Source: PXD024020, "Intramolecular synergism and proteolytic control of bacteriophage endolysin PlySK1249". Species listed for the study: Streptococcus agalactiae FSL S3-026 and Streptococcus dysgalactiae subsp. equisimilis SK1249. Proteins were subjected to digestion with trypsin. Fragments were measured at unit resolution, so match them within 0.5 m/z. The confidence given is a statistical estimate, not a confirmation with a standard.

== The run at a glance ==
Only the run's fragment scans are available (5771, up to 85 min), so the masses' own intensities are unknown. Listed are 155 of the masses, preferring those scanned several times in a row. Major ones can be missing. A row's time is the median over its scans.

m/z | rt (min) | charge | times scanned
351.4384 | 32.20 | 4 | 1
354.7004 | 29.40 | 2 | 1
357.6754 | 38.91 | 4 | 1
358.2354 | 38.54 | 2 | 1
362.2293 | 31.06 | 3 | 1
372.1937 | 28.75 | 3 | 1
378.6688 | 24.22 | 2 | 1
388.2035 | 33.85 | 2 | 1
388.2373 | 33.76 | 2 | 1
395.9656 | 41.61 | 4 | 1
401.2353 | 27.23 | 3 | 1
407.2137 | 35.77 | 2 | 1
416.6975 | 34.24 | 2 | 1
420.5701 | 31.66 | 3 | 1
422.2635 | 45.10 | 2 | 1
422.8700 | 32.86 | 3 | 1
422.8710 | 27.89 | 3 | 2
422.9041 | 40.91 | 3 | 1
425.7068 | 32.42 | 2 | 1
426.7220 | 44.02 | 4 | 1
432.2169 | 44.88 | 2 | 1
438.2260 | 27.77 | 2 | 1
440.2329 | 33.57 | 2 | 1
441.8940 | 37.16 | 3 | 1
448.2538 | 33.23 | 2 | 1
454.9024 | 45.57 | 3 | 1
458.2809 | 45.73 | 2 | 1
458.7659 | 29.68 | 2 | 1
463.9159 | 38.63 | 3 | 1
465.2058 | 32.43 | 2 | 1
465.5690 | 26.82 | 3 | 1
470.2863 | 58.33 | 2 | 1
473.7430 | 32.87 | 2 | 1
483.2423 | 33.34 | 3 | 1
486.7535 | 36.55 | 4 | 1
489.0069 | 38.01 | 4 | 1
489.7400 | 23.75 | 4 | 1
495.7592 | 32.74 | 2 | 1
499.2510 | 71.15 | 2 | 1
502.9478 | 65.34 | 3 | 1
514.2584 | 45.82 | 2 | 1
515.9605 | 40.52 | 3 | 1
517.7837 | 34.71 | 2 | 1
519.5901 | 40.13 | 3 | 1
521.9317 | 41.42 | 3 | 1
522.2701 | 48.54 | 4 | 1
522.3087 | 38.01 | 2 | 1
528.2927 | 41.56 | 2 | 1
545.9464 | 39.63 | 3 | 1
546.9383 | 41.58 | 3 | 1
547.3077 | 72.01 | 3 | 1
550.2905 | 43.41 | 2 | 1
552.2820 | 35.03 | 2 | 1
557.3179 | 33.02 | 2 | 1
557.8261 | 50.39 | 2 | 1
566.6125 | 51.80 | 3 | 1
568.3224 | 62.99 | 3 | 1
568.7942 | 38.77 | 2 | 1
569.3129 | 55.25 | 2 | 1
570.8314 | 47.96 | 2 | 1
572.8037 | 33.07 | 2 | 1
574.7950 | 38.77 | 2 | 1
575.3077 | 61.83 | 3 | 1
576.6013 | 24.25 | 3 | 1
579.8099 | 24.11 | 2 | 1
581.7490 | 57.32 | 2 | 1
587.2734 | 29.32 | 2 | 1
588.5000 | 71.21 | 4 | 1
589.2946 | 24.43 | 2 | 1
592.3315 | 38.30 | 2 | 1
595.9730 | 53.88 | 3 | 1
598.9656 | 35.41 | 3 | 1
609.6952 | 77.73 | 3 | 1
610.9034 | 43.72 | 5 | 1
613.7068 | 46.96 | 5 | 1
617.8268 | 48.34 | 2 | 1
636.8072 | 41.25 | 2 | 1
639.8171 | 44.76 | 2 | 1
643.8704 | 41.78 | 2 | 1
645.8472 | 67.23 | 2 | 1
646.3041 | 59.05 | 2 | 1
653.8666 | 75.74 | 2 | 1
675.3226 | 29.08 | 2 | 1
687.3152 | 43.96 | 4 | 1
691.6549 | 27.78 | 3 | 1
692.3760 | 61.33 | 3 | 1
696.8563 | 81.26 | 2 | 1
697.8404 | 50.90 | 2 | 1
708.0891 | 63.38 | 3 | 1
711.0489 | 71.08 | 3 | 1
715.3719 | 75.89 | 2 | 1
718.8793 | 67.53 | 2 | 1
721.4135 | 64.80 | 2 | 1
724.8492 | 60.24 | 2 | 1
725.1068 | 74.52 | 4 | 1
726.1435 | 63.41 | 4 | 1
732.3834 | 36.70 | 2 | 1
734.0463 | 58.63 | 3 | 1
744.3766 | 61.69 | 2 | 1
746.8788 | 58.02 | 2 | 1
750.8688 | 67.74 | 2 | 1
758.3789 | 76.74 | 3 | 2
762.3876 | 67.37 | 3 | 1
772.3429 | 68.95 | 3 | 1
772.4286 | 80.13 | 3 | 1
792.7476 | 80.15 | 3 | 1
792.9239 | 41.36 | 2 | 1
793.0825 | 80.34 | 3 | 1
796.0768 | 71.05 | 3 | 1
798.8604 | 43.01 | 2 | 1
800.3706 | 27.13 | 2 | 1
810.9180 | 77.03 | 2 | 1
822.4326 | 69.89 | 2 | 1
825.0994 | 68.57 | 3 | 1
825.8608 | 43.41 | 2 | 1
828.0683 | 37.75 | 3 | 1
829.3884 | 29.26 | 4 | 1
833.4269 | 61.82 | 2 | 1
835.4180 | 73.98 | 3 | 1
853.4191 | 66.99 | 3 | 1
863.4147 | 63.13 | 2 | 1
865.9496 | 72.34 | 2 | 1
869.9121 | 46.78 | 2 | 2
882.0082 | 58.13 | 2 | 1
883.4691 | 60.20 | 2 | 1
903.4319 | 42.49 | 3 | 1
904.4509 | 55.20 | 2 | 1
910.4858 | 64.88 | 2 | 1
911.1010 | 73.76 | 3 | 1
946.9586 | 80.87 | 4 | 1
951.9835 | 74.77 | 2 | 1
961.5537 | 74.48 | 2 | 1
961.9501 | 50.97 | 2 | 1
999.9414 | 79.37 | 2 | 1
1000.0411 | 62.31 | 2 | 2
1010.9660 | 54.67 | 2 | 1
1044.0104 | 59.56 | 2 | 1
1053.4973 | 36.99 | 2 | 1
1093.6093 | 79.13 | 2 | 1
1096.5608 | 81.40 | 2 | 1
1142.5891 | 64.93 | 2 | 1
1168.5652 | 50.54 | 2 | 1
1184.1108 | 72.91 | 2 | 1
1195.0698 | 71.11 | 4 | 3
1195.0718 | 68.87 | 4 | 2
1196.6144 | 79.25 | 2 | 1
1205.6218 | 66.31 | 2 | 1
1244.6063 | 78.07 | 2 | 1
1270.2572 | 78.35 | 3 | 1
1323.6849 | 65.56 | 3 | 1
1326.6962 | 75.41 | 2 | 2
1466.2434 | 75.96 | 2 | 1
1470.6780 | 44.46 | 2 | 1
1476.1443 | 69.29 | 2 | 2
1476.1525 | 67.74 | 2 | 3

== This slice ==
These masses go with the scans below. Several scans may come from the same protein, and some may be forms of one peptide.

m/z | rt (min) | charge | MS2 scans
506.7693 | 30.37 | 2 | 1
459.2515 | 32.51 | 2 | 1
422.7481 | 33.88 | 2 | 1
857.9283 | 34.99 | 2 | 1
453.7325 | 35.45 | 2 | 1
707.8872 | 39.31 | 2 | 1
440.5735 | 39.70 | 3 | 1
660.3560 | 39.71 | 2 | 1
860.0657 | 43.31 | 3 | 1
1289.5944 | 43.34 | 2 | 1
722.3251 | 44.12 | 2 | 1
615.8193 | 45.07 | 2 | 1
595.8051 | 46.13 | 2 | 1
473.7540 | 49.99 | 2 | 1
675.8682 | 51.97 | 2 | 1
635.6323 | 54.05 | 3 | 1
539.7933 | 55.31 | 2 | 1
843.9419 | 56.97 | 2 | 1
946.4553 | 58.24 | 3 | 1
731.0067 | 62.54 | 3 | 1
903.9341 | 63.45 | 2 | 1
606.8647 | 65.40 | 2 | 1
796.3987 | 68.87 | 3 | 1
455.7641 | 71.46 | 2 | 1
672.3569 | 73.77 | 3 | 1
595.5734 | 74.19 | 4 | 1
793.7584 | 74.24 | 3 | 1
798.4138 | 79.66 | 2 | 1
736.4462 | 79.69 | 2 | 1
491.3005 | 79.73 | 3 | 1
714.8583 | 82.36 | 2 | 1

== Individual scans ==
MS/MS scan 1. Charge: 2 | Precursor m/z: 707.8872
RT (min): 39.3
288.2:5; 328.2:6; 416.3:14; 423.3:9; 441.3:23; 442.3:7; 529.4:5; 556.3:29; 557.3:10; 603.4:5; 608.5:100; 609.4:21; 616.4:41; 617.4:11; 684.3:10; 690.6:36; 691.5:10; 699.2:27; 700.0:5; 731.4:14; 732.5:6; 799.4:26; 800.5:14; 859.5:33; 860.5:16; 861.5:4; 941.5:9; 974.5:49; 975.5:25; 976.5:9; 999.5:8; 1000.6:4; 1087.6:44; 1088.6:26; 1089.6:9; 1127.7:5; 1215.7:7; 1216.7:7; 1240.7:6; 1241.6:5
Peptide matches: no confident match

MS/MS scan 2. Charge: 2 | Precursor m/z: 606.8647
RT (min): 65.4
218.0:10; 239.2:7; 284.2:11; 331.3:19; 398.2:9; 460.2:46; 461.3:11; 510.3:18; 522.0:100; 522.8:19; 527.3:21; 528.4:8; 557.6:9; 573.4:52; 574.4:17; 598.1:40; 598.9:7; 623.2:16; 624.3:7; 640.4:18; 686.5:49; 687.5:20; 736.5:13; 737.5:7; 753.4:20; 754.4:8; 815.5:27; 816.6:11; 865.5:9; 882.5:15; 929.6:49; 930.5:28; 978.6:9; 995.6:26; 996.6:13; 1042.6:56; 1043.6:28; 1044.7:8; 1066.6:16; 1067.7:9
Peptide matches:
1. VALNEIIEIAK, probability 99%
Fragment assignments:
m/z 218.0: y2
m/z 331.3: y3
m/z 460.2: y4
m/z 573.4: y5
m/z 686.5: y6
m/z 815.5: y7
m/z 929.6: y8
m/z 1042.6: y9
m/z 522.0: y9++
m/z 557.6: y10++
m/z 284.2: b3
m/z 398.2: b4
m/z 527.3: b5
m/z 640.4: b6
m/z 753.4: b7
m/z 882.5: b8
m/z 995.6: b9
m/z 1066.6: b10
m/z 510.3: b5-NH3
m/z 865.5: b8-NH3
m/z 978.6: b9-NH3
m/z 598.1: parent-H2O++
m/z 461.3: y4 isotope
m/z 528.4: b5 isotope
m/z 574.4: y5 isotope
m/z 687.5: y6 isotope
m/z 754.4: b7 isotope
m/z 816.6: y7 isotope
m/z 930.5: y8 isotope
m/z 996.6: b9 isotope
m/z 1043.6: y9 isotope
m/z 1067.7: b10 isotope

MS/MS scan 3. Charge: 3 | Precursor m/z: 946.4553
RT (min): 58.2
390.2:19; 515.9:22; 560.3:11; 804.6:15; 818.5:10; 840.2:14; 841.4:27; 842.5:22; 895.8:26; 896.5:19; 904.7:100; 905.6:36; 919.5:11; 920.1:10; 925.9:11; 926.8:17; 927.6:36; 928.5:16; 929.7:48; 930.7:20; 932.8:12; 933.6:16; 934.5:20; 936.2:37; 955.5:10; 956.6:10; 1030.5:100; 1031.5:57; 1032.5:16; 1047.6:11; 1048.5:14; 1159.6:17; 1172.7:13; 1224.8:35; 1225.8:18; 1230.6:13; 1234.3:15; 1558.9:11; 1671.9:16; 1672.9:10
Peptide matches:
1. EKIPASQVFTTEFEAEPDEEAVSQR, probability 90%
Fragment assignments:
m/z 390.2: y3
m/z 560.3: y5
m/z 933.6: y8
m/z 1030.5: y9
m/z 515.9: y9++
m/z 1159.6: y10
m/z 1230.6: y11
m/z 919.5: y16++
m/z 1234.3: y22++
m/z 804.6: b14++
m/z 840.2: b15++
m/z 904.7: b16++
m/z 1224.8: b22++
m/z 818.5: y7 or y14++
m/z 1031.5: y9 isotope

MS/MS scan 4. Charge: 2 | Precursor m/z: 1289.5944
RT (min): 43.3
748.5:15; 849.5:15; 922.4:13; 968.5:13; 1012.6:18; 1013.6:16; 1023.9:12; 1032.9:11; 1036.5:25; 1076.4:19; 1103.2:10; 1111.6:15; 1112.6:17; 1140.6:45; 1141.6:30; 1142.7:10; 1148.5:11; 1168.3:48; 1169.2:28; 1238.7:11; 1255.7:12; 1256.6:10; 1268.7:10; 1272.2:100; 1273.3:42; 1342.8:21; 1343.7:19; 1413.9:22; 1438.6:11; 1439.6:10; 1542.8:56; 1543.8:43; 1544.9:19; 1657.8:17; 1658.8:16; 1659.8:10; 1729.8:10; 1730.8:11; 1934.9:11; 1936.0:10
Peptide matches:
1. NEIASENYDEASDKYTSTTALQK, probability 99%
Fragment assignments:
m/z 748.5: y7
m/z 849.5: y8
m/z 1012.6: y9
m/z 1140.6: y10
m/z 1255.7: y11
m/z 1342.8: y12
m/z 1413.9: y13
m/z 1542.8: y14
m/z 1657.8: y15
m/z 1934.9: y17
m/z 1032.9: y18++
m/z 1111.6: y20++
m/z 1168.3: y21++
m/z 1036.5: b9
m/z 1438.6: b13
m/z 1729.8: b15
m/z 1238.7: y11-NH3
m/z 1148.5: b10-NH3
m/z 1141.6: y10 isotope
m/z 1256.6: y11 isotope
m/z 1343.7: y12 isotope
m/z 1439.6: b13 isotope
m/z 1543.8: y14 isotope
m/z 1658.8: y15 isotope
m/z 1730.8: b15 isotope
m/z 1936.0: y17 isotope

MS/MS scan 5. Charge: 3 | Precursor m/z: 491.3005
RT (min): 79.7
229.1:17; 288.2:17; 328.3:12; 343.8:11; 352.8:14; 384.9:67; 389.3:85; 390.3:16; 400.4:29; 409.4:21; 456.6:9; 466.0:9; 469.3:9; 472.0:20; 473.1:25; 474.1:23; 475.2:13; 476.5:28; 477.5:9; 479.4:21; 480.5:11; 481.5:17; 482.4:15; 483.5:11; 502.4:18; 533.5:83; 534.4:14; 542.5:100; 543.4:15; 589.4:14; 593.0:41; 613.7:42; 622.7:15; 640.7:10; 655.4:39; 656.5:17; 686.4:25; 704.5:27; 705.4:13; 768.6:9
Peptide matches:
1. VEVTILIDSITLR, probability 90%
Fragment assignments:
m/z 288.2: y2
m/z 389.3: y3
m/z 502.4: y4
m/z 589.4: y5
m/z 704.5: y6
m/z 352.8: y6++
m/z 409.4: y7++
m/z 466.0: y8++
m/z 622.7: y11++
m/z 229.1: b2
m/z 655.4: b6
m/z 768.6: b7
m/z 384.9: b7++
m/z 542.5: b10++
m/z 593.0: b11++
m/z 533.5: b10-H2O++
m/z 328.3: b6++ or b3
m/z 390.3: y3 isotope
m/z 656.5: b6 isotope
m/z 705.4: y6 isotope

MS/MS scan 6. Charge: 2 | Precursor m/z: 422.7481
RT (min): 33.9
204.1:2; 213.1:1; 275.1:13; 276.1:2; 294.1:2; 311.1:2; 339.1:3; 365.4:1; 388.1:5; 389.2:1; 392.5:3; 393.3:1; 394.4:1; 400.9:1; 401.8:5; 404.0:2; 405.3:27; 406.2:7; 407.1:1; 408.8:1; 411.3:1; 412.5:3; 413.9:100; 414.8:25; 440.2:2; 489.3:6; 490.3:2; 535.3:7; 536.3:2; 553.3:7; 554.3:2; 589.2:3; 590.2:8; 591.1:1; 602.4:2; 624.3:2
Peptide matches:
1. QNITIAGK, probability 99%
Fragment assignments:
m/z 204.1: y2
m/z 275.1: y3
m/z 489.3: y5
m/z 339.1: b3-NH3
m/z 440.2: b4-NH3
m/z 553.3: b5-NH3
m/z 624.3: b6-NH3
m/z 413.9: parent-H2O++
m/z 490.3: y5 isotope
m/z 554.3: b5-NH3 isotope

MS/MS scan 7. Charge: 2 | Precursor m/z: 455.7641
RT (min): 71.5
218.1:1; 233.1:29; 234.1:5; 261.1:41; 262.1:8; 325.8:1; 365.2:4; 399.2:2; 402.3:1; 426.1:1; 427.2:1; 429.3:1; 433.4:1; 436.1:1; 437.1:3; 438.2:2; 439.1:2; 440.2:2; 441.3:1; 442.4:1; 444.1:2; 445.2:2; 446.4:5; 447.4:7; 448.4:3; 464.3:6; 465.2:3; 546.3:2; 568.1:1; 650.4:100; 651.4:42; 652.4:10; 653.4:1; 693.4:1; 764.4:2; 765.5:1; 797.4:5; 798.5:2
Peptide matches:
1. LFWVFAK, probability 99%
Fragment assignments:
m/z 365.2: y3
m/z 464.3: y4
m/z 650.4: y5
m/z 797.4: y6
m/z 261.1: b2
m/z 546.3: b4
m/z 693.4: b5
m/z 764.4: b6
m/z 233.1: a2
m/z 465.2: y4 isotope
m/z 651.4: y5 isotope
m/z 765.5: b6 isotope
m/z 798.5: y6 isotope

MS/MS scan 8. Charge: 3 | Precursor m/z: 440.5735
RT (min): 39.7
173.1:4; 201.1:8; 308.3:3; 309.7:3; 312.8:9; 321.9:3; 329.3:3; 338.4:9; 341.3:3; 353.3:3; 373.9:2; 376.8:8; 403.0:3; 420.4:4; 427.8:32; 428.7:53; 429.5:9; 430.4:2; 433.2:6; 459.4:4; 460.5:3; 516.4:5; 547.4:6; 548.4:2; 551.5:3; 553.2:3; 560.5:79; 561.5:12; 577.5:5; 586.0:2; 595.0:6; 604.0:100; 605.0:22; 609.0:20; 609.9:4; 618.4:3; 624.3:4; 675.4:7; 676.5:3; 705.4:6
Peptide matches:
1. ISSDIVSDDKLK, probability 99%
Fragment assignments:
m/z 618.4: y5
m/z 705.4: y6
m/z 353.3: y6++
m/z 459.4: y8++
m/z 560.5: y10++
m/z 604.0: y11++
m/z 201.1: b2
m/z 173.1: a2

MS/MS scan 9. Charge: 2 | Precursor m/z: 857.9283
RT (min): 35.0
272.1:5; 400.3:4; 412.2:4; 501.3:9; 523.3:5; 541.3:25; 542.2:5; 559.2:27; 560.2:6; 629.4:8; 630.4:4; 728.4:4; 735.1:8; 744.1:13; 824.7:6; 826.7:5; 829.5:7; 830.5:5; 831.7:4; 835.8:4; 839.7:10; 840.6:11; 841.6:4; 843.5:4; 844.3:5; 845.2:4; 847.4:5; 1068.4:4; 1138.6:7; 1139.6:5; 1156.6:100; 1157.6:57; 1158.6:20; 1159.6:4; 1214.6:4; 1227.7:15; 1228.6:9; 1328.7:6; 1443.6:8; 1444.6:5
Peptide matches: none found

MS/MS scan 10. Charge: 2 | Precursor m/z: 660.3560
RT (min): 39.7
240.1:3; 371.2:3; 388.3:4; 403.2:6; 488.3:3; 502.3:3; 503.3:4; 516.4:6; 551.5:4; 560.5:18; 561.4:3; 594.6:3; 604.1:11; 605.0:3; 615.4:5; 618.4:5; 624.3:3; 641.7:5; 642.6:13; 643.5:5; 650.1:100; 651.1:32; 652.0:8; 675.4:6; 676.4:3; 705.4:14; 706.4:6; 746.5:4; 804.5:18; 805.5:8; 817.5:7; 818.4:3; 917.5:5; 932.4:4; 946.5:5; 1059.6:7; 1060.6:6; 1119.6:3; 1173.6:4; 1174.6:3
Same neutral mass as scan 8, at another charge and at about the same time. The peaks in common include scan 8's y5, y6, y10++ and y11++.
Peptide matches:
1. ISSDIVSDDKLK, probability 99%
Fragment assignments:
m/z 388.3: y3
m/z 503.3: y4
m/z 618.4: y5
m/z 705.4: y6
m/z 804.5: y7
m/z 917.5: y8
m/z 1119.6: y10
m/z 560.5: y10++
m/z 604.1: y11++
m/z 403.2: b4
m/z 516.4: b5
m/z 615.4: b6
m/z 817.5: b8
m/z 932.4: b9
m/z 1060.6: b10
m/z 1173.6: b11
m/z 371.2: y3-NH3
m/z 488.3: a5
m/z 706.4: y6 isotope
m/z 805.5: y7 isotope
m/z 818.4: b8 isotope
m/z 1174.6: b11 isotope

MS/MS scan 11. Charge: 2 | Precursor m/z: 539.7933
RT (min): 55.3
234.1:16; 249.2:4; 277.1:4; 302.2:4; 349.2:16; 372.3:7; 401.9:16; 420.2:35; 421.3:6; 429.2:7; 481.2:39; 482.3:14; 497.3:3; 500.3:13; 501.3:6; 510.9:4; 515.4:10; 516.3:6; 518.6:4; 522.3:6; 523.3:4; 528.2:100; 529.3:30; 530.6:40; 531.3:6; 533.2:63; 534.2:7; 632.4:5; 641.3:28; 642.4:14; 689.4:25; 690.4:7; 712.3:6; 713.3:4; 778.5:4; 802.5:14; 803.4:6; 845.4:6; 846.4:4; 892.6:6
Peptide matches:
1. EFLGVIADSK, probability 99%
Fragment assignments:
m/z 234.1: y2
m/z 349.2: y3
m/z 420.2: y4
m/z 533.2: y5
m/z 632.4: y6
m/z 689.4: y7
m/z 802.5: y8
m/z 401.9: y8++
m/z 277.1: b2
m/z 845.4: b8
m/z 515.4: y5-H2O
m/z 372.3: b3-H2O
m/z 429.2: b4-H2O
m/z 528.2: b5-H2O
m/z 641.3: b6-H2O
m/z 712.3: b7-H2O
m/z 249.2: a2
m/z 530.6: parent-H2O++
m/z 421.3: y4 isotope
m/z 529.3: b5-H2O isotope
m/z 534.2: y5 isotope
m/z 642.4: b6-H2O isotope
m/z 690.4: y7 isotope
m/z 713.3: b7-H2O isotope
m/z 803.4: y8 isotope

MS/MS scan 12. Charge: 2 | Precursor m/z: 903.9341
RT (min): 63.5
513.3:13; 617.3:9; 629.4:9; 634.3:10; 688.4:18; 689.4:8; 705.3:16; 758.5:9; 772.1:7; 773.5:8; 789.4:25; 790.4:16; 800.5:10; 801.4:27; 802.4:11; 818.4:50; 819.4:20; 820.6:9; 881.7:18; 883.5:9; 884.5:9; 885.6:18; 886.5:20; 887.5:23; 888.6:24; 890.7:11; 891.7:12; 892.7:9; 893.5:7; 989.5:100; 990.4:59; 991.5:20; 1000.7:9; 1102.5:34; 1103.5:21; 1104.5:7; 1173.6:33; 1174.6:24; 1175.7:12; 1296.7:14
Peptide matches:
1. NFSDGLAISINDSYYK, probability 90%
Fragment assignments:
m/z 789.4: y6
m/z 989.5: y8
m/z 1102.5: y9
m/z 1173.6: y10
m/z 773.5: y14++
m/z 634.3: b6
m/z 705.3: b7
m/z 818.4: b8
m/z 617.3: b6-NH3
m/z 688.4: b7-NH3
m/z 800.5: b8-H2O
m/z 801.4: b8-NH3
m/z 887.5: b9-H2O
m/z 689.4: b7-NH3 isotope
m/z 790.4: y6 isotope
m/z 802.4: b8-NH3 isotope
m/z 819.4: b8 isotope
m/z 990.4: y8 isotope
m/z 1103.5: y9 isotope
m/z 1174.6: y10 isotope

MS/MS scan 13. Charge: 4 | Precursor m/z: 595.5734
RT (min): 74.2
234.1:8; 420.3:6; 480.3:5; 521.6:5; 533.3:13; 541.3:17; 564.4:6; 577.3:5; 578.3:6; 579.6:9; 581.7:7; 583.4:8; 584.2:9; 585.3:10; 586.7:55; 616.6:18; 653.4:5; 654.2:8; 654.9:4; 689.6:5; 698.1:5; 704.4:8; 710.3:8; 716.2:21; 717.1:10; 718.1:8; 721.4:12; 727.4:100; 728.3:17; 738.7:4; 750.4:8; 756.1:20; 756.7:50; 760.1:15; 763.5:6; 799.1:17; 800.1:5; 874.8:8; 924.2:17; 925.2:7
Relative to scan 11, the neutral mass is about 1300.69 Da heavier. Shared peaks include that scan's y2, y4 and y5.
Peptide matches:
1. ISSDIVSDDKLKEFLGVIADSK, probability 85%
2. another sequence or form, probability 15%
Fragment assignments:
m/z 234.1: y2
m/z 420.3: y4
m/z 533.3: y5
m/z 727.4: y20+++
m/z 756.1: y21+++
m/z 924.2: b17++
m/z 578.3: b11-H2O++
m/z 716.2: b13++ or b20+++

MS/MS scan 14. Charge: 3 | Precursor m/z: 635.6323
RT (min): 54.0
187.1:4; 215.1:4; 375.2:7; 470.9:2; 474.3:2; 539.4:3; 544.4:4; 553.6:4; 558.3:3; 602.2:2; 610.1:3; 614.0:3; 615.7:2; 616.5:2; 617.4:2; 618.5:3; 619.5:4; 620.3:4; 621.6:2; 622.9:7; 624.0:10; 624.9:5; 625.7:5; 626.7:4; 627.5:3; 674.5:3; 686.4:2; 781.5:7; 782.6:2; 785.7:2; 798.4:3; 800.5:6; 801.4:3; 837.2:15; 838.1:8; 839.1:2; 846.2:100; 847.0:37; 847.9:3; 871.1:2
Peptide matches:
1. TIEFHDQSFNQFTYK, probability 99%
Fragment assignments:
m/z 558.3: y4
m/z 686.4: y5
m/z 800.5: y6
m/z 781.5: y12++
m/z 846.2: y13++
m/z 215.1: b2
m/z 674.5: b11++
m/z 798.4: b13++
m/z 187.1: a2
m/z 837.2: y13-H2O++ or y13-NH3++
m/z 801.4: y6 isotope

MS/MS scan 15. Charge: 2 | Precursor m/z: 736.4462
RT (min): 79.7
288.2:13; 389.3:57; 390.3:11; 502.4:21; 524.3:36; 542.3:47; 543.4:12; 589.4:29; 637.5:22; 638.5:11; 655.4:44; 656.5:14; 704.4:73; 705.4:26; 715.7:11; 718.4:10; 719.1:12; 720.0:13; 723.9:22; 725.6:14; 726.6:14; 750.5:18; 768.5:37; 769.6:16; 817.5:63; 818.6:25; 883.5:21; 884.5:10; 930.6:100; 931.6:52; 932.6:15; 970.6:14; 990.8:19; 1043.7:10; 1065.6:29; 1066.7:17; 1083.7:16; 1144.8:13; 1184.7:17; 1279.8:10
The same neutral mass as scan 5, at another charge and at about the same time. The peaks in common include that scan's b6, b7, y2, y3, y4, y5 and y6.
Peptide matches:
1. VEVTILIDSITLR, probability 90%
Fragment assignments:
m/z 288.2: y2
m/z 389.3: y3
m/z 502.4: y4
m/z 589.4: y5
m/z 704.4: y6
m/z 817.5: y7
m/z 930.6: y8
m/z 1043.7: y9
m/z 1144.8: y10
m/z 542.3: b5
m/z 655.4: b6
m/z 768.5: b7
m/z 883.5: b8
m/z 970.6: b9
m/z 1083.7: b10
m/z 1184.7: b11
m/z 524.3: b5-H2O
m/z 637.5: b6-H2O
m/z 750.5: b7-H2O
m/z 1065.6: b10-H2O
m/z 1279.8: b12-H2O
m/z 390.3: y3 isotope
m/z 543.4: b5 isotope
m/z 638.5: b6-H2O isotope
m/z 656.5: b6 isotope
m/z 705.4: y6 isotope
m/z 769.6: b7 isotope
m/z 818.6: y7 isotope
m/z 884.5: b8 isotope
m/z 931.6: y8 isotope
m/z 1066.7: b10-H2O isotope

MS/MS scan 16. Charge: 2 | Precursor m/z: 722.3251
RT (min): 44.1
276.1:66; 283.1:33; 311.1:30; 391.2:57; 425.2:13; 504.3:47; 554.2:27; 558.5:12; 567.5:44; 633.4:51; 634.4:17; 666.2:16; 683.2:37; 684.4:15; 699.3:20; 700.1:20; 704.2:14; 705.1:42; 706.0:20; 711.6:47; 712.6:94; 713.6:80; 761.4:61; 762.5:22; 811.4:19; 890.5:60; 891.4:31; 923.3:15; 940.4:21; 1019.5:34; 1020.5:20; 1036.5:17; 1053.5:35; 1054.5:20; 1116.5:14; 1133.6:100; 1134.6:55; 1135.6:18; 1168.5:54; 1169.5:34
Peptide matches:
1. YFNEEQELDTR, probability 99%
Fragment assignments:
m/z 276.1: y2
m/z 391.2: y3
m/z 504.3: y4
m/z 633.4: y5
m/z 761.4: y6
m/z 890.5: y7
m/z 1019.5: y8
m/z 1133.6: y9
m/z 567.5: y9++
m/z 311.1: b2
m/z 425.2: b3
m/z 554.2: b4
m/z 683.2: b5
m/z 811.4: b6
m/z 940.4: b7
m/z 1053.5: b8
m/z 1168.5: b9
m/z 1116.5: y9-NH3
m/z 558.5: y9-H2O++
m/z 666.2: b5-NH3
m/z 923.3: b7-NH3
m/z 1036.5: b8-NH3
m/z 283.1: a2
m/z 634.4: y5 isotope
m/z 684.4: b5 isotope
m/z 762.5: y6 isotope
m/z 891.4: y7 isotope
m/z 1020.5: y8 isotope
m/z 1054.5: b8 isotope
m/z 1134.6: y9 isotope
m/z 1169.5: b9 isotope

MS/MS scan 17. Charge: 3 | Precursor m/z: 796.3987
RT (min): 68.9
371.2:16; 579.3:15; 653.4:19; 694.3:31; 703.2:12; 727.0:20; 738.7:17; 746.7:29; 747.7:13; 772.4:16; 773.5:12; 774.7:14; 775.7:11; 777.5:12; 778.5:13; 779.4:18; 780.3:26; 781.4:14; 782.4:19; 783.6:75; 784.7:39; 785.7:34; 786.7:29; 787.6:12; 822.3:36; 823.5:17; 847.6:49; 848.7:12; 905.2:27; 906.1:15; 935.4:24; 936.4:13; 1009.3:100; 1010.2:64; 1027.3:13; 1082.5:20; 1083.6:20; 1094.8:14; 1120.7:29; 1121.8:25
Peptide matches:
1. ISGLPGKPNMFYFIQDPDGYK, probability 90%
Fragment assignments:
m/z 579.3: y5
m/z 694.3: y6
m/z 822.3: y7
m/z 935.4: y8
m/z 1082.5: y9
m/z 1009.3: y17++
m/z 371.2: b4
m/z 653.4: b7
m/z 727.0: b13++
m/z 783.6: b14++
m/z 847.6: b15++
m/z 905.2: b16++
m/z 823.5: y7 isotope
m/z 936.4: y8 isotope

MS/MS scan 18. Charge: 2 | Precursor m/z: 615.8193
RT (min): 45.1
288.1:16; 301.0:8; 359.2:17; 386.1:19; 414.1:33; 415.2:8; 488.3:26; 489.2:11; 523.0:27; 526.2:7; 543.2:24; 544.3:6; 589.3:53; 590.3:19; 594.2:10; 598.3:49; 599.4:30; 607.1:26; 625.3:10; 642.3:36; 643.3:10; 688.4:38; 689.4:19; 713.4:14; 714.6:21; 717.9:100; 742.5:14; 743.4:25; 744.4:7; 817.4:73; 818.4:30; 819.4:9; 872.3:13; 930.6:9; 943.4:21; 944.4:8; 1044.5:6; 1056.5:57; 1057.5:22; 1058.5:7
Peptide matches:
1. GENIEVTEAIR, probability 99%
Fragment assignments:
m/z 288.1: y2
m/z 359.2: y3
m/z 488.3: y4
m/z 589.3: y5
m/z 688.4: y6
m/z 817.4: y7
m/z 930.6: y8
m/z 1044.5: y9
m/z 523.0: y9++
m/z 301.0: b3
m/z 414.1: b4
m/z 543.2: b5
m/z 642.3: b6
m/z 743.4: b7
m/z 872.3: b8
m/z 943.4: b9
m/z 1056.5: b10
m/z 526.2: b5-NH3
m/z 625.3: b6-NH3
m/z 386.1: a4
m/z 607.1: parent-H2O++
m/z 415.2: b4 isotope
m/z 489.2: y4 isotope
m/z 544.3: b5 isotope
m/z 590.3: y5 isotope
m/z 643.3: b6 isotope
m/z 689.4: y6 isotope
m/z 744.4: b7 isotope
m/z 818.4: y7 isotope
m/z 944.4: b9 isotope
m/z 1057.5: b10 isotope

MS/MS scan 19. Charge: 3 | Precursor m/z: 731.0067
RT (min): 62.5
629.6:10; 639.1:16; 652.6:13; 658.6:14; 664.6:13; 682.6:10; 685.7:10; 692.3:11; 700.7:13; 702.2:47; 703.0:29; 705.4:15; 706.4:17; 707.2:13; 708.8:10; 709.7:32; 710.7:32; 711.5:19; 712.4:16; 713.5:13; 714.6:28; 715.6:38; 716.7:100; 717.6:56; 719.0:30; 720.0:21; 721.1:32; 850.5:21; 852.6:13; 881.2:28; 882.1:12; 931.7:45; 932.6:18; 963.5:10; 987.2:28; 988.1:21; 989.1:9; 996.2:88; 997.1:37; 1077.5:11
Peptide matches:
1. SLETGGEFIDAAHFAYGYDK, probability 75%
2. another sequence or form, probability 25%
Fragment assignments:
m/z 629.6: y11++
m/z 852.6: y15++
m/z 881.2: y16++
m/z 931.7: y17++
m/z 996.2: y18++
m/z 702.2: y19+++

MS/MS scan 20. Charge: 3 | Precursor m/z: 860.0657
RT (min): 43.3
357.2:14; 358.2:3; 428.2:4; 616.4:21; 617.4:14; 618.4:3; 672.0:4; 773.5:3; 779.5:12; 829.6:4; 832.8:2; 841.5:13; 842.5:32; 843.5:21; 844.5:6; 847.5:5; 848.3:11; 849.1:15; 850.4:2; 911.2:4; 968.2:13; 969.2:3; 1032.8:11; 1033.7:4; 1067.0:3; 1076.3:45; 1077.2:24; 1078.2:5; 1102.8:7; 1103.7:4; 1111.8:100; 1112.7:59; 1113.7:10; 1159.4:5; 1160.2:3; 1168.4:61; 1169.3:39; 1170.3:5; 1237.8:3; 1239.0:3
The same neutral mass as scan 4, at another charge and at about the same time. Shared peaks include that scan's y18++, y20++ and y21++.
Peptide matches:
1. NEIASENYDEASDKYTSTTALQK, probability 90%
Fragment assignments:
m/z 672.0: y12++
m/z 829.6: y15++
m/z 911.2: y16++
m/z 968.2: y17++
m/z 1032.8: y18++
m/z 1076.3: y19++
m/z 1111.8: y20++
m/z 1168.4: y21++
m/z 357.2: b3
m/z 428.2: b4
m/z 1067.0: y19-H2O++
m/z 616.4: a6
m/z 358.2: b3 isotope

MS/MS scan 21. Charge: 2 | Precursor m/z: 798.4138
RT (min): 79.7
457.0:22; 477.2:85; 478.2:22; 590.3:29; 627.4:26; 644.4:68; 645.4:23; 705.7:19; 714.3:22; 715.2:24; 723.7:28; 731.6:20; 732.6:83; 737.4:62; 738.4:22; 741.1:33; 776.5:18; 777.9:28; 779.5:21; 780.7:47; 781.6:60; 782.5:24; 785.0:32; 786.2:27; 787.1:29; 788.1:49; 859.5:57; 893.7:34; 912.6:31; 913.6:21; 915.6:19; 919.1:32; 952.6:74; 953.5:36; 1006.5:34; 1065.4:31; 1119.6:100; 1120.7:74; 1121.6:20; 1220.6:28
Peptide matches:
1. FVNGLLSQFITNEN, probability 90%
Fragment assignments:
m/z 477.2: y4
m/z 590.3: y5
m/z 737.4: y6
m/z 952.6: y8
m/z 1065.4: y9
m/z 644.4: b6
m/z 859.5: b8
m/z 1006.5: b9
m/z 1119.6: b10
m/z 1220.6: b11
m/z 627.4: b6-NH3
m/z 714.3: b7-NH3
m/z 478.2: y4 isotope
m/z 645.4: b6 isotope
m/z 738.4: y6 isotope
m/z 953.5: y8 isotope
m/z 1120.7: b10 isotope

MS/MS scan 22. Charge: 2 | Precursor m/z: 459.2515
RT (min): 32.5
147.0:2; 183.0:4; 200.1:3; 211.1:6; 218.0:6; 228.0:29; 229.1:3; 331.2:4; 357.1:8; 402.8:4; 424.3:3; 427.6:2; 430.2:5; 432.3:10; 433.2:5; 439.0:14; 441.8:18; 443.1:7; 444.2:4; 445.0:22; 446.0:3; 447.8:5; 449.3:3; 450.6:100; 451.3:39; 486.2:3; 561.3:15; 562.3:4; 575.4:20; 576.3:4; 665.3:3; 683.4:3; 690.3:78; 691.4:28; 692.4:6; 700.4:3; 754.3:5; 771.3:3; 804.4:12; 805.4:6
Peptide matches:
1. ELNETIAK, probability 85%
2. another sequence or form, probability 15%
Fragment assignments:
m/z 147.0: y1
m/z 218.0: y2
m/z 331.2: y3
m/z 432.3: y4
m/z 561.3: y5
m/z 357.1: b3
m/z 486.2: b4
m/z 700.4: b6
m/z 200.1: y2-H2O
m/z 683.4: b6-NH3
m/z 754.3: b7-NH3
m/z 450.6: parent-H2O++
m/z 562.3: y5 isotope

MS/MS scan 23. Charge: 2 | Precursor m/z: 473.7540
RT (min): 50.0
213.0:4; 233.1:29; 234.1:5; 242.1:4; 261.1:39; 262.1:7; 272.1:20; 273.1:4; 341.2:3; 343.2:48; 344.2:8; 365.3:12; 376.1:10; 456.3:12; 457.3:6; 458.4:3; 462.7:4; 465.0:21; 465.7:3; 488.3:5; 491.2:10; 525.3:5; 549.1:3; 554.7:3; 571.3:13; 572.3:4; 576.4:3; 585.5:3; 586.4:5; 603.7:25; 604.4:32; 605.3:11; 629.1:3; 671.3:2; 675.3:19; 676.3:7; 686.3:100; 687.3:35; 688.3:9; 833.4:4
Peptide matches:
1. LFDDIAPR, probability 99%
Fragment assignments:
m/z 272.1: y2
m/z 343.2: y3
m/z 456.3: y4
m/z 571.3: y5
m/z 686.3: y6
m/z 833.4: y7
m/z 261.1: b2
m/z 376.1: b3
m/z 491.2: b4
m/z 604.4: b5
m/z 675.3: b6
m/z 586.4: b5-H2O
m/z 233.1: a2
m/z 465.0: parent-H2O++
m/z 572.3: y5 isotope
m/z 605.3: b5 isotope
m/z 676.3: b6 isotope
m/z 687.3: y6 isotope

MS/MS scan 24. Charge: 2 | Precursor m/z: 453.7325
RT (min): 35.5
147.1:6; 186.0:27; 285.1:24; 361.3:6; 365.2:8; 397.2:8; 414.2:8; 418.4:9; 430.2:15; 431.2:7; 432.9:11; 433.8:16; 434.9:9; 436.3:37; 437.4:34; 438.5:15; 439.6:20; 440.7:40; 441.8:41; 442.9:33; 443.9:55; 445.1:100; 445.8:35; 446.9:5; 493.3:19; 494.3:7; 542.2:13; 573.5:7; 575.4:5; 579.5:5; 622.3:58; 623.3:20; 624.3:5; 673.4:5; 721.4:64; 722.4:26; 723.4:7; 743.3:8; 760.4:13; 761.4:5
Peptide matches:
1. ANVEQFAK, probability 90%
Fragment assignments:
m/z 147.1: y1
m/z 365.2: y3
m/z 493.3: y4
m/z 622.3: y5
m/z 721.4: y6
m/z 361.3: y6++
m/z 418.4: y7++
m/z 186.0: b2
m/z 285.1: b3
m/z 414.2: b4
m/z 542.2: b5
m/z 760.4: b7
m/z 397.2: b4-NH3
m/z 743.3: b7-NH3
m/z 445.1: parent-H2O++
m/z 494.3: y4 isotope
m/z 623.3: y5 isotope
m/z 722.4: y6 isotope
m/z 761.4: b7 isotope

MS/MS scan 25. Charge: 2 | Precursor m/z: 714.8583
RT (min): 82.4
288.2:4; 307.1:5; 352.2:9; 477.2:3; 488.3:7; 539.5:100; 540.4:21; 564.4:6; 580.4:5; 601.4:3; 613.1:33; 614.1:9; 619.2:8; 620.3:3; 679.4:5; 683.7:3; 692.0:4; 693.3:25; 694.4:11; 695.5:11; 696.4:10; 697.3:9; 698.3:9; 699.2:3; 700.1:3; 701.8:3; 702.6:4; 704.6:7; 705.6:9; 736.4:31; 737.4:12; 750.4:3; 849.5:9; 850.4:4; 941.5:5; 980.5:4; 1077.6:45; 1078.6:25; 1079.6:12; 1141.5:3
Peptide matches:
1. FGFPMLGDFELR, probability 99%
Fragment assignments:
m/z 288.2: y2
m/z 564.4: y4
m/z 679.4: y5
m/z 736.4: y6
m/z 849.5: y7
m/z 980.5: y8
m/z 1077.6: y9
m/z 539.5: y9++
m/z 613.1: y10++
m/z 352.2: b3
m/z 580.4: b5
m/z 693.3: b6
m/z 750.4: b7
m/z 1141.5: b10
m/z 694.4: b6 isotope
m/z 737.4: y6 isotope
m/z 850.4: y7 isotope
m/z 1078.6: y9 isotope

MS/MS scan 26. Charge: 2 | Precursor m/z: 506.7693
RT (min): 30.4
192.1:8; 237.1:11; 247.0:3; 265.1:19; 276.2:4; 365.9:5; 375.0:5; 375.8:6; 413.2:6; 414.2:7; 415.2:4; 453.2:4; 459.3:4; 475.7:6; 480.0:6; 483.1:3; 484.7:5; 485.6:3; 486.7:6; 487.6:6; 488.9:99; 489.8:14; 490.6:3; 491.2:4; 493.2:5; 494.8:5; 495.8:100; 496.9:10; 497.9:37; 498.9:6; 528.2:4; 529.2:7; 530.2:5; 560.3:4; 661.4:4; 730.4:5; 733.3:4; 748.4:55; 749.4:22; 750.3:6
Peptide matches:
1. YTSTTALQK, probability 99%
Fragment assignments:
m/z 459.3: y4
m/z 560.3: y5
m/z 661.4: y6
m/z 748.4: y7
m/z 265.1: b2
m/z 453.2: b4
m/z 730.4: y7-H2O
m/z 247.0: b2-H2O
m/z 237.1: a2
m/z 497.9: parent-H2O++
m/z 749.4: y7 isotope

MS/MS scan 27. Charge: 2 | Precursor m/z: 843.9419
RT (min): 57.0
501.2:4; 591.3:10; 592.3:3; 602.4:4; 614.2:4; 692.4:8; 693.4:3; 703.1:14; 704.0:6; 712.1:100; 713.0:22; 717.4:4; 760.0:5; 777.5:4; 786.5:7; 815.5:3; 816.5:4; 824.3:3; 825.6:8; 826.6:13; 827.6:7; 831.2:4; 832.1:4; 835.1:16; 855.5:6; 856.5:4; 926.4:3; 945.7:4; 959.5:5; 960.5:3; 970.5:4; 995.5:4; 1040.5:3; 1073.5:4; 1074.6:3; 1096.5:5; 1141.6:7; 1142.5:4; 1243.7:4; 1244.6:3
Peptide matches:
1. TYPLATNAYTPIAYK, probability 99%
Fragment assignments:
m/z 591.3: y5
m/z 692.4: y6
m/z 855.5: y7
m/z 926.4: y8
m/z 1040.5: y9
m/z 1141.6: y10
m/z 712.1: y13++
m/z 995.5: b9
m/z 1096.5: b10
m/z 703.1: y13-H2O++
m/z 835.1: parent-H2O++
m/z 592.3: y5 isotope
m/z 693.4: y6 isotope
m/z 856.5: y7 isotope
m/z 1142.5: y10 isotope

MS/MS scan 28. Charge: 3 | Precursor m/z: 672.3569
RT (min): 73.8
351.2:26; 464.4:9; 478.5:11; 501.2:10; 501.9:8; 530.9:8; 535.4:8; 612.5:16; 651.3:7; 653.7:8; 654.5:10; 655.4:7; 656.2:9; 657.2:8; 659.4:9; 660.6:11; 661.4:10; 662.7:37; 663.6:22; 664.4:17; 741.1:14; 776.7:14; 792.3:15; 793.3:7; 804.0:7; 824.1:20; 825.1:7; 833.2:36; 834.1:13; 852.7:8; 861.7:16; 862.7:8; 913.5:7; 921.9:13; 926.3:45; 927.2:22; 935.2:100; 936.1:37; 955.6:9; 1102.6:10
Peptide matches:
1. VKDLDASIAFYQEALGFK, probability 99%
Fragment assignments:
m/z 351.2: y3
m/z 464.4: y4
m/z 535.4: y5
m/z 664.4: y6
m/z 792.3: y7
m/z 955.6: y8
m/z 478.5: y8++
m/z 1102.6: y9
m/z 913.5: b9
m/z 530.9: b10++
m/z 612.5: b11++
m/z 741.1: b13++
m/z 776.7: b14++
m/z 833.2: b15++
m/z 861.7: b16++
m/z 935.2: b17++
m/z 824.1: b15-H2O++
m/z 852.7: b16-H2O++
m/z 926.3: b17-H2O++
m/z 793.3: y7 isotope

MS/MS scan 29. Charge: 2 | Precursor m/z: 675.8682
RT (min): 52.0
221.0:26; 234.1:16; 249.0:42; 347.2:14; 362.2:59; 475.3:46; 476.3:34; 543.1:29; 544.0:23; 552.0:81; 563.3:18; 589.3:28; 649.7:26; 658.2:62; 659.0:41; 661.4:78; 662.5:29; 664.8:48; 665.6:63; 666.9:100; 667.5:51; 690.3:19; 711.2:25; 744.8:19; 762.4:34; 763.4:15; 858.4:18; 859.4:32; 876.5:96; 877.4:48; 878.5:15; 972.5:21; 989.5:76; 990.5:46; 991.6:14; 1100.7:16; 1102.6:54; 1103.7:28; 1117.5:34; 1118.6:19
Peptide matches:
1. TFILNTGQEISK, probability 99%
Fragment assignments:
m/z 234.1: y2
m/z 347.2: y3
m/z 476.3: y4
m/z 661.4: y6
m/z 762.4: y7
m/z 876.5: y8
m/z 989.5: y9
m/z 1102.6: y10
m/z 552.0: y10++
m/z 249.0: b2
m/z 362.2: b3
m/z 475.3: b4
m/z 589.3: b5
m/z 690.3: b6
m/z 1117.5: b10
m/z 972.5: y9-NH3
m/z 221.0: a2
m/z 858.4: b8-NH3 or y8-H2O
m/z 666.9: parent-H2O++
m/z 662.5: y6 isotope
m/z 763.4: y7 isotope
m/z 877.4: y8 isotope
m/z 990.5: y9 isotope
m/z 1103.7: y10 isotope
m/z 1118.6: b10 isotope

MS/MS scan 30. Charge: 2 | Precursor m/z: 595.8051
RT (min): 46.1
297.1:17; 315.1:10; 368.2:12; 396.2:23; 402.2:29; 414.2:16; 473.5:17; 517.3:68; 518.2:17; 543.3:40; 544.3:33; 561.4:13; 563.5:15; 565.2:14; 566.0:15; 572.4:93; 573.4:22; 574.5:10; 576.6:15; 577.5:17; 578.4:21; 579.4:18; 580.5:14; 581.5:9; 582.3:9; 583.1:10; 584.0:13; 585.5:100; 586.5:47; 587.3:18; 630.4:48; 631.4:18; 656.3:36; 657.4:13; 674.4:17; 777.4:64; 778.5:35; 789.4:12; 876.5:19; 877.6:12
Peptide matches:
1. EGQVFIDPTGK, probability 99%
Fragment assignments:
m/z 402.2: y4
m/z 517.3: y5
m/z 630.4: y6
m/z 777.4: y7
m/z 876.5: y8
m/z 315.1: b3
m/z 414.2: b4
m/z 561.4: b5
m/z 674.4: b6
m/z 789.4: b7
m/z 297.1: b3-H2O
m/z 396.2: b4-H2O
m/z 543.3: b5-H2O
m/z 656.3: b6-H2O
m/z 518.2: y5 isotope
m/z 631.4: y6 isotope
m/z 778.5: y7 isotope
m/z 877.6: y8 isotope

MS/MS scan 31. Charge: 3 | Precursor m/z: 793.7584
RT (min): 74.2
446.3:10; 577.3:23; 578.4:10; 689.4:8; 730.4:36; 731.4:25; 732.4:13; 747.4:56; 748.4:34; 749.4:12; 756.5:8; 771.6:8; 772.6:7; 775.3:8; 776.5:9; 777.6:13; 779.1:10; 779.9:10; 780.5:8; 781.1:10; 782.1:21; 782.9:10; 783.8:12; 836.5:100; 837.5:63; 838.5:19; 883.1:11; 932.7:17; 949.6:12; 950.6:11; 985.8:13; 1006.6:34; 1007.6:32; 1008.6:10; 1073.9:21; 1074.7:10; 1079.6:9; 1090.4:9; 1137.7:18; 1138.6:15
Peptide matches:
1. ISSDIVSDDKLKEFLGVIADSK, probability 60%
2. another sequence or form, probability 40%
Fragment assignments:
m/z 689.4: y7
m/z 949.6: y9
m/z 782.1: y14++
m/z 883.1: y16++
m/z 932.7: y17++
m/z 1090.4: y20++
m/z 1073.9: b20++
m/z 780.5: b14-H2O++

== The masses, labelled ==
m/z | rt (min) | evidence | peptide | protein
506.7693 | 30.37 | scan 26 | YTSTTALQK | rplQ
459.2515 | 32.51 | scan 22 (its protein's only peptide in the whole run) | ELNETIAK | ydhF (rests on one peptide)
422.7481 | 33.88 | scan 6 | QNITIAGK | Prophage pi2 protein 40 (A0A380J019)
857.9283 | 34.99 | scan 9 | unassigned | -
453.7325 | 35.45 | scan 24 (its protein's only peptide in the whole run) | ANVEQFAK | pbp 2x (rests on one peptide)
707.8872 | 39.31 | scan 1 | unassigned | -
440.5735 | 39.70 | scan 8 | ISSDIVSDDKLK | nsuI
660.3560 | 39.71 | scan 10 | ISSDIVSDDKLK | nsuI
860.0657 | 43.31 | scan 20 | NEIASENYDEASDKYTSTTALQK | rplQ
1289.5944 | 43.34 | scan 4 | NEIASENYDEASDKYTSTTALQK | rplQ
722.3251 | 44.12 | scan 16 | YFNEEQELDTR | yfiA
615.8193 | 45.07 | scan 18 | GENIEVTEAIR | yfiA
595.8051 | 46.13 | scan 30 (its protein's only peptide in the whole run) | EGQVFIDPTGK | COG2740: Predicted nucleic-acid-binding protein implicated in transcription termination (R4ZBI8) (rests on one peptide)
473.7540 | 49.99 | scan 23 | LFDDIAPR | rplQ
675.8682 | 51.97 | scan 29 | TFILNTGQEISK | nsuI
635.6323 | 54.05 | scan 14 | TIEFHDQSFNQFTYK | nsuI
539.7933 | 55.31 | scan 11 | EFLGVIADSK | nsuI
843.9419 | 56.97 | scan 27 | TYPLATNAYTPIAYK | Prophage pi2 protein 40 (A0A380J019)
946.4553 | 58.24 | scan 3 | EKIPASQVFTTEFEAEPDEEAVSQR | yfiA
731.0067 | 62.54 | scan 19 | SLETGGEFIDAAHFAYGYDK (uncertain) | nusB, if the peptide is right
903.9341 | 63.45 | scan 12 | NFSDGLAISINDSYYK | nsuI
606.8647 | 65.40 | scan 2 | VALNEIIEIAK | nusB
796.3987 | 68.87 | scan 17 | ISGLPGKPNMFYFIQDPDGYK | gloA
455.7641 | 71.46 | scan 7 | LFWVFAK | Prophage pi2 protein 40 (A0A380J019)
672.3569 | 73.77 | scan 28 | VKDLDASIAFYQEALGFK | gloA
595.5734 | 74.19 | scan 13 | ISSDIVSDDKLKEFLGVIADSK | nsuI
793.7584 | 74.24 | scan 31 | ISSDIVSDDKLKEFLGVIADSK (uncertain) | nsuI, if the peptide is right
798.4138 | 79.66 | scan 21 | FVNGLLSQFITNEN | nusB
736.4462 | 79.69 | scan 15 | VEVTILIDSITLR | yfiA
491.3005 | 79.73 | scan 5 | VEVTILIDSITLR | yfiA
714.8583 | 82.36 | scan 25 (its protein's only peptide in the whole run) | FGFPMLGDFELR | Putative NrdI-like protein (R4Z9R6) (rests on one peptide)

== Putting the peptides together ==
- Scans 2 and 21: 2 peptides of Transcription antitermination protein NusB (nusB, P65580). These scans cover residues 111-121 and 131-144 of its 144 residues. Scan 19 may belong here too.
- Scans 3, 5, 15, 16 and 18: 4 peptides of Ribosome hibernation promoting factor (yfiA, A0A0H1YFL3). These scans cover residues 8-18, 31-41, 54-66 and 102-126 of its 184 residues.
- Scans 4, 20, 23 and 26: 3 peptides of Large ribosomal subunit protein bL17 (rplQ, Q8E7R8). These scans cover residues 68-98 of its 128 residues.
- Scans 6, 7 and 27: 3 peptides of Prophage pi2 protein 40 (NCTC8184_01386, A0A380J019). These scans cover residues 3-25 and 79-85 of its 139 residues.
- Scans 8, 10, 11, 12, 13, 14 and 29: 6 peptides of Nisin immunity protein (nsuI, A0A2X2LHC1). These scans cover residues 27-41, 95-110 and 157-190 of its 238 residues. Scan 31 may belong here too.
- Scans 17 and 28: 2 peptides of Aldoketomutase (gloA, A0A0H1UM55). These scans cover residues 10-27 and 98-118 of its 130 residues.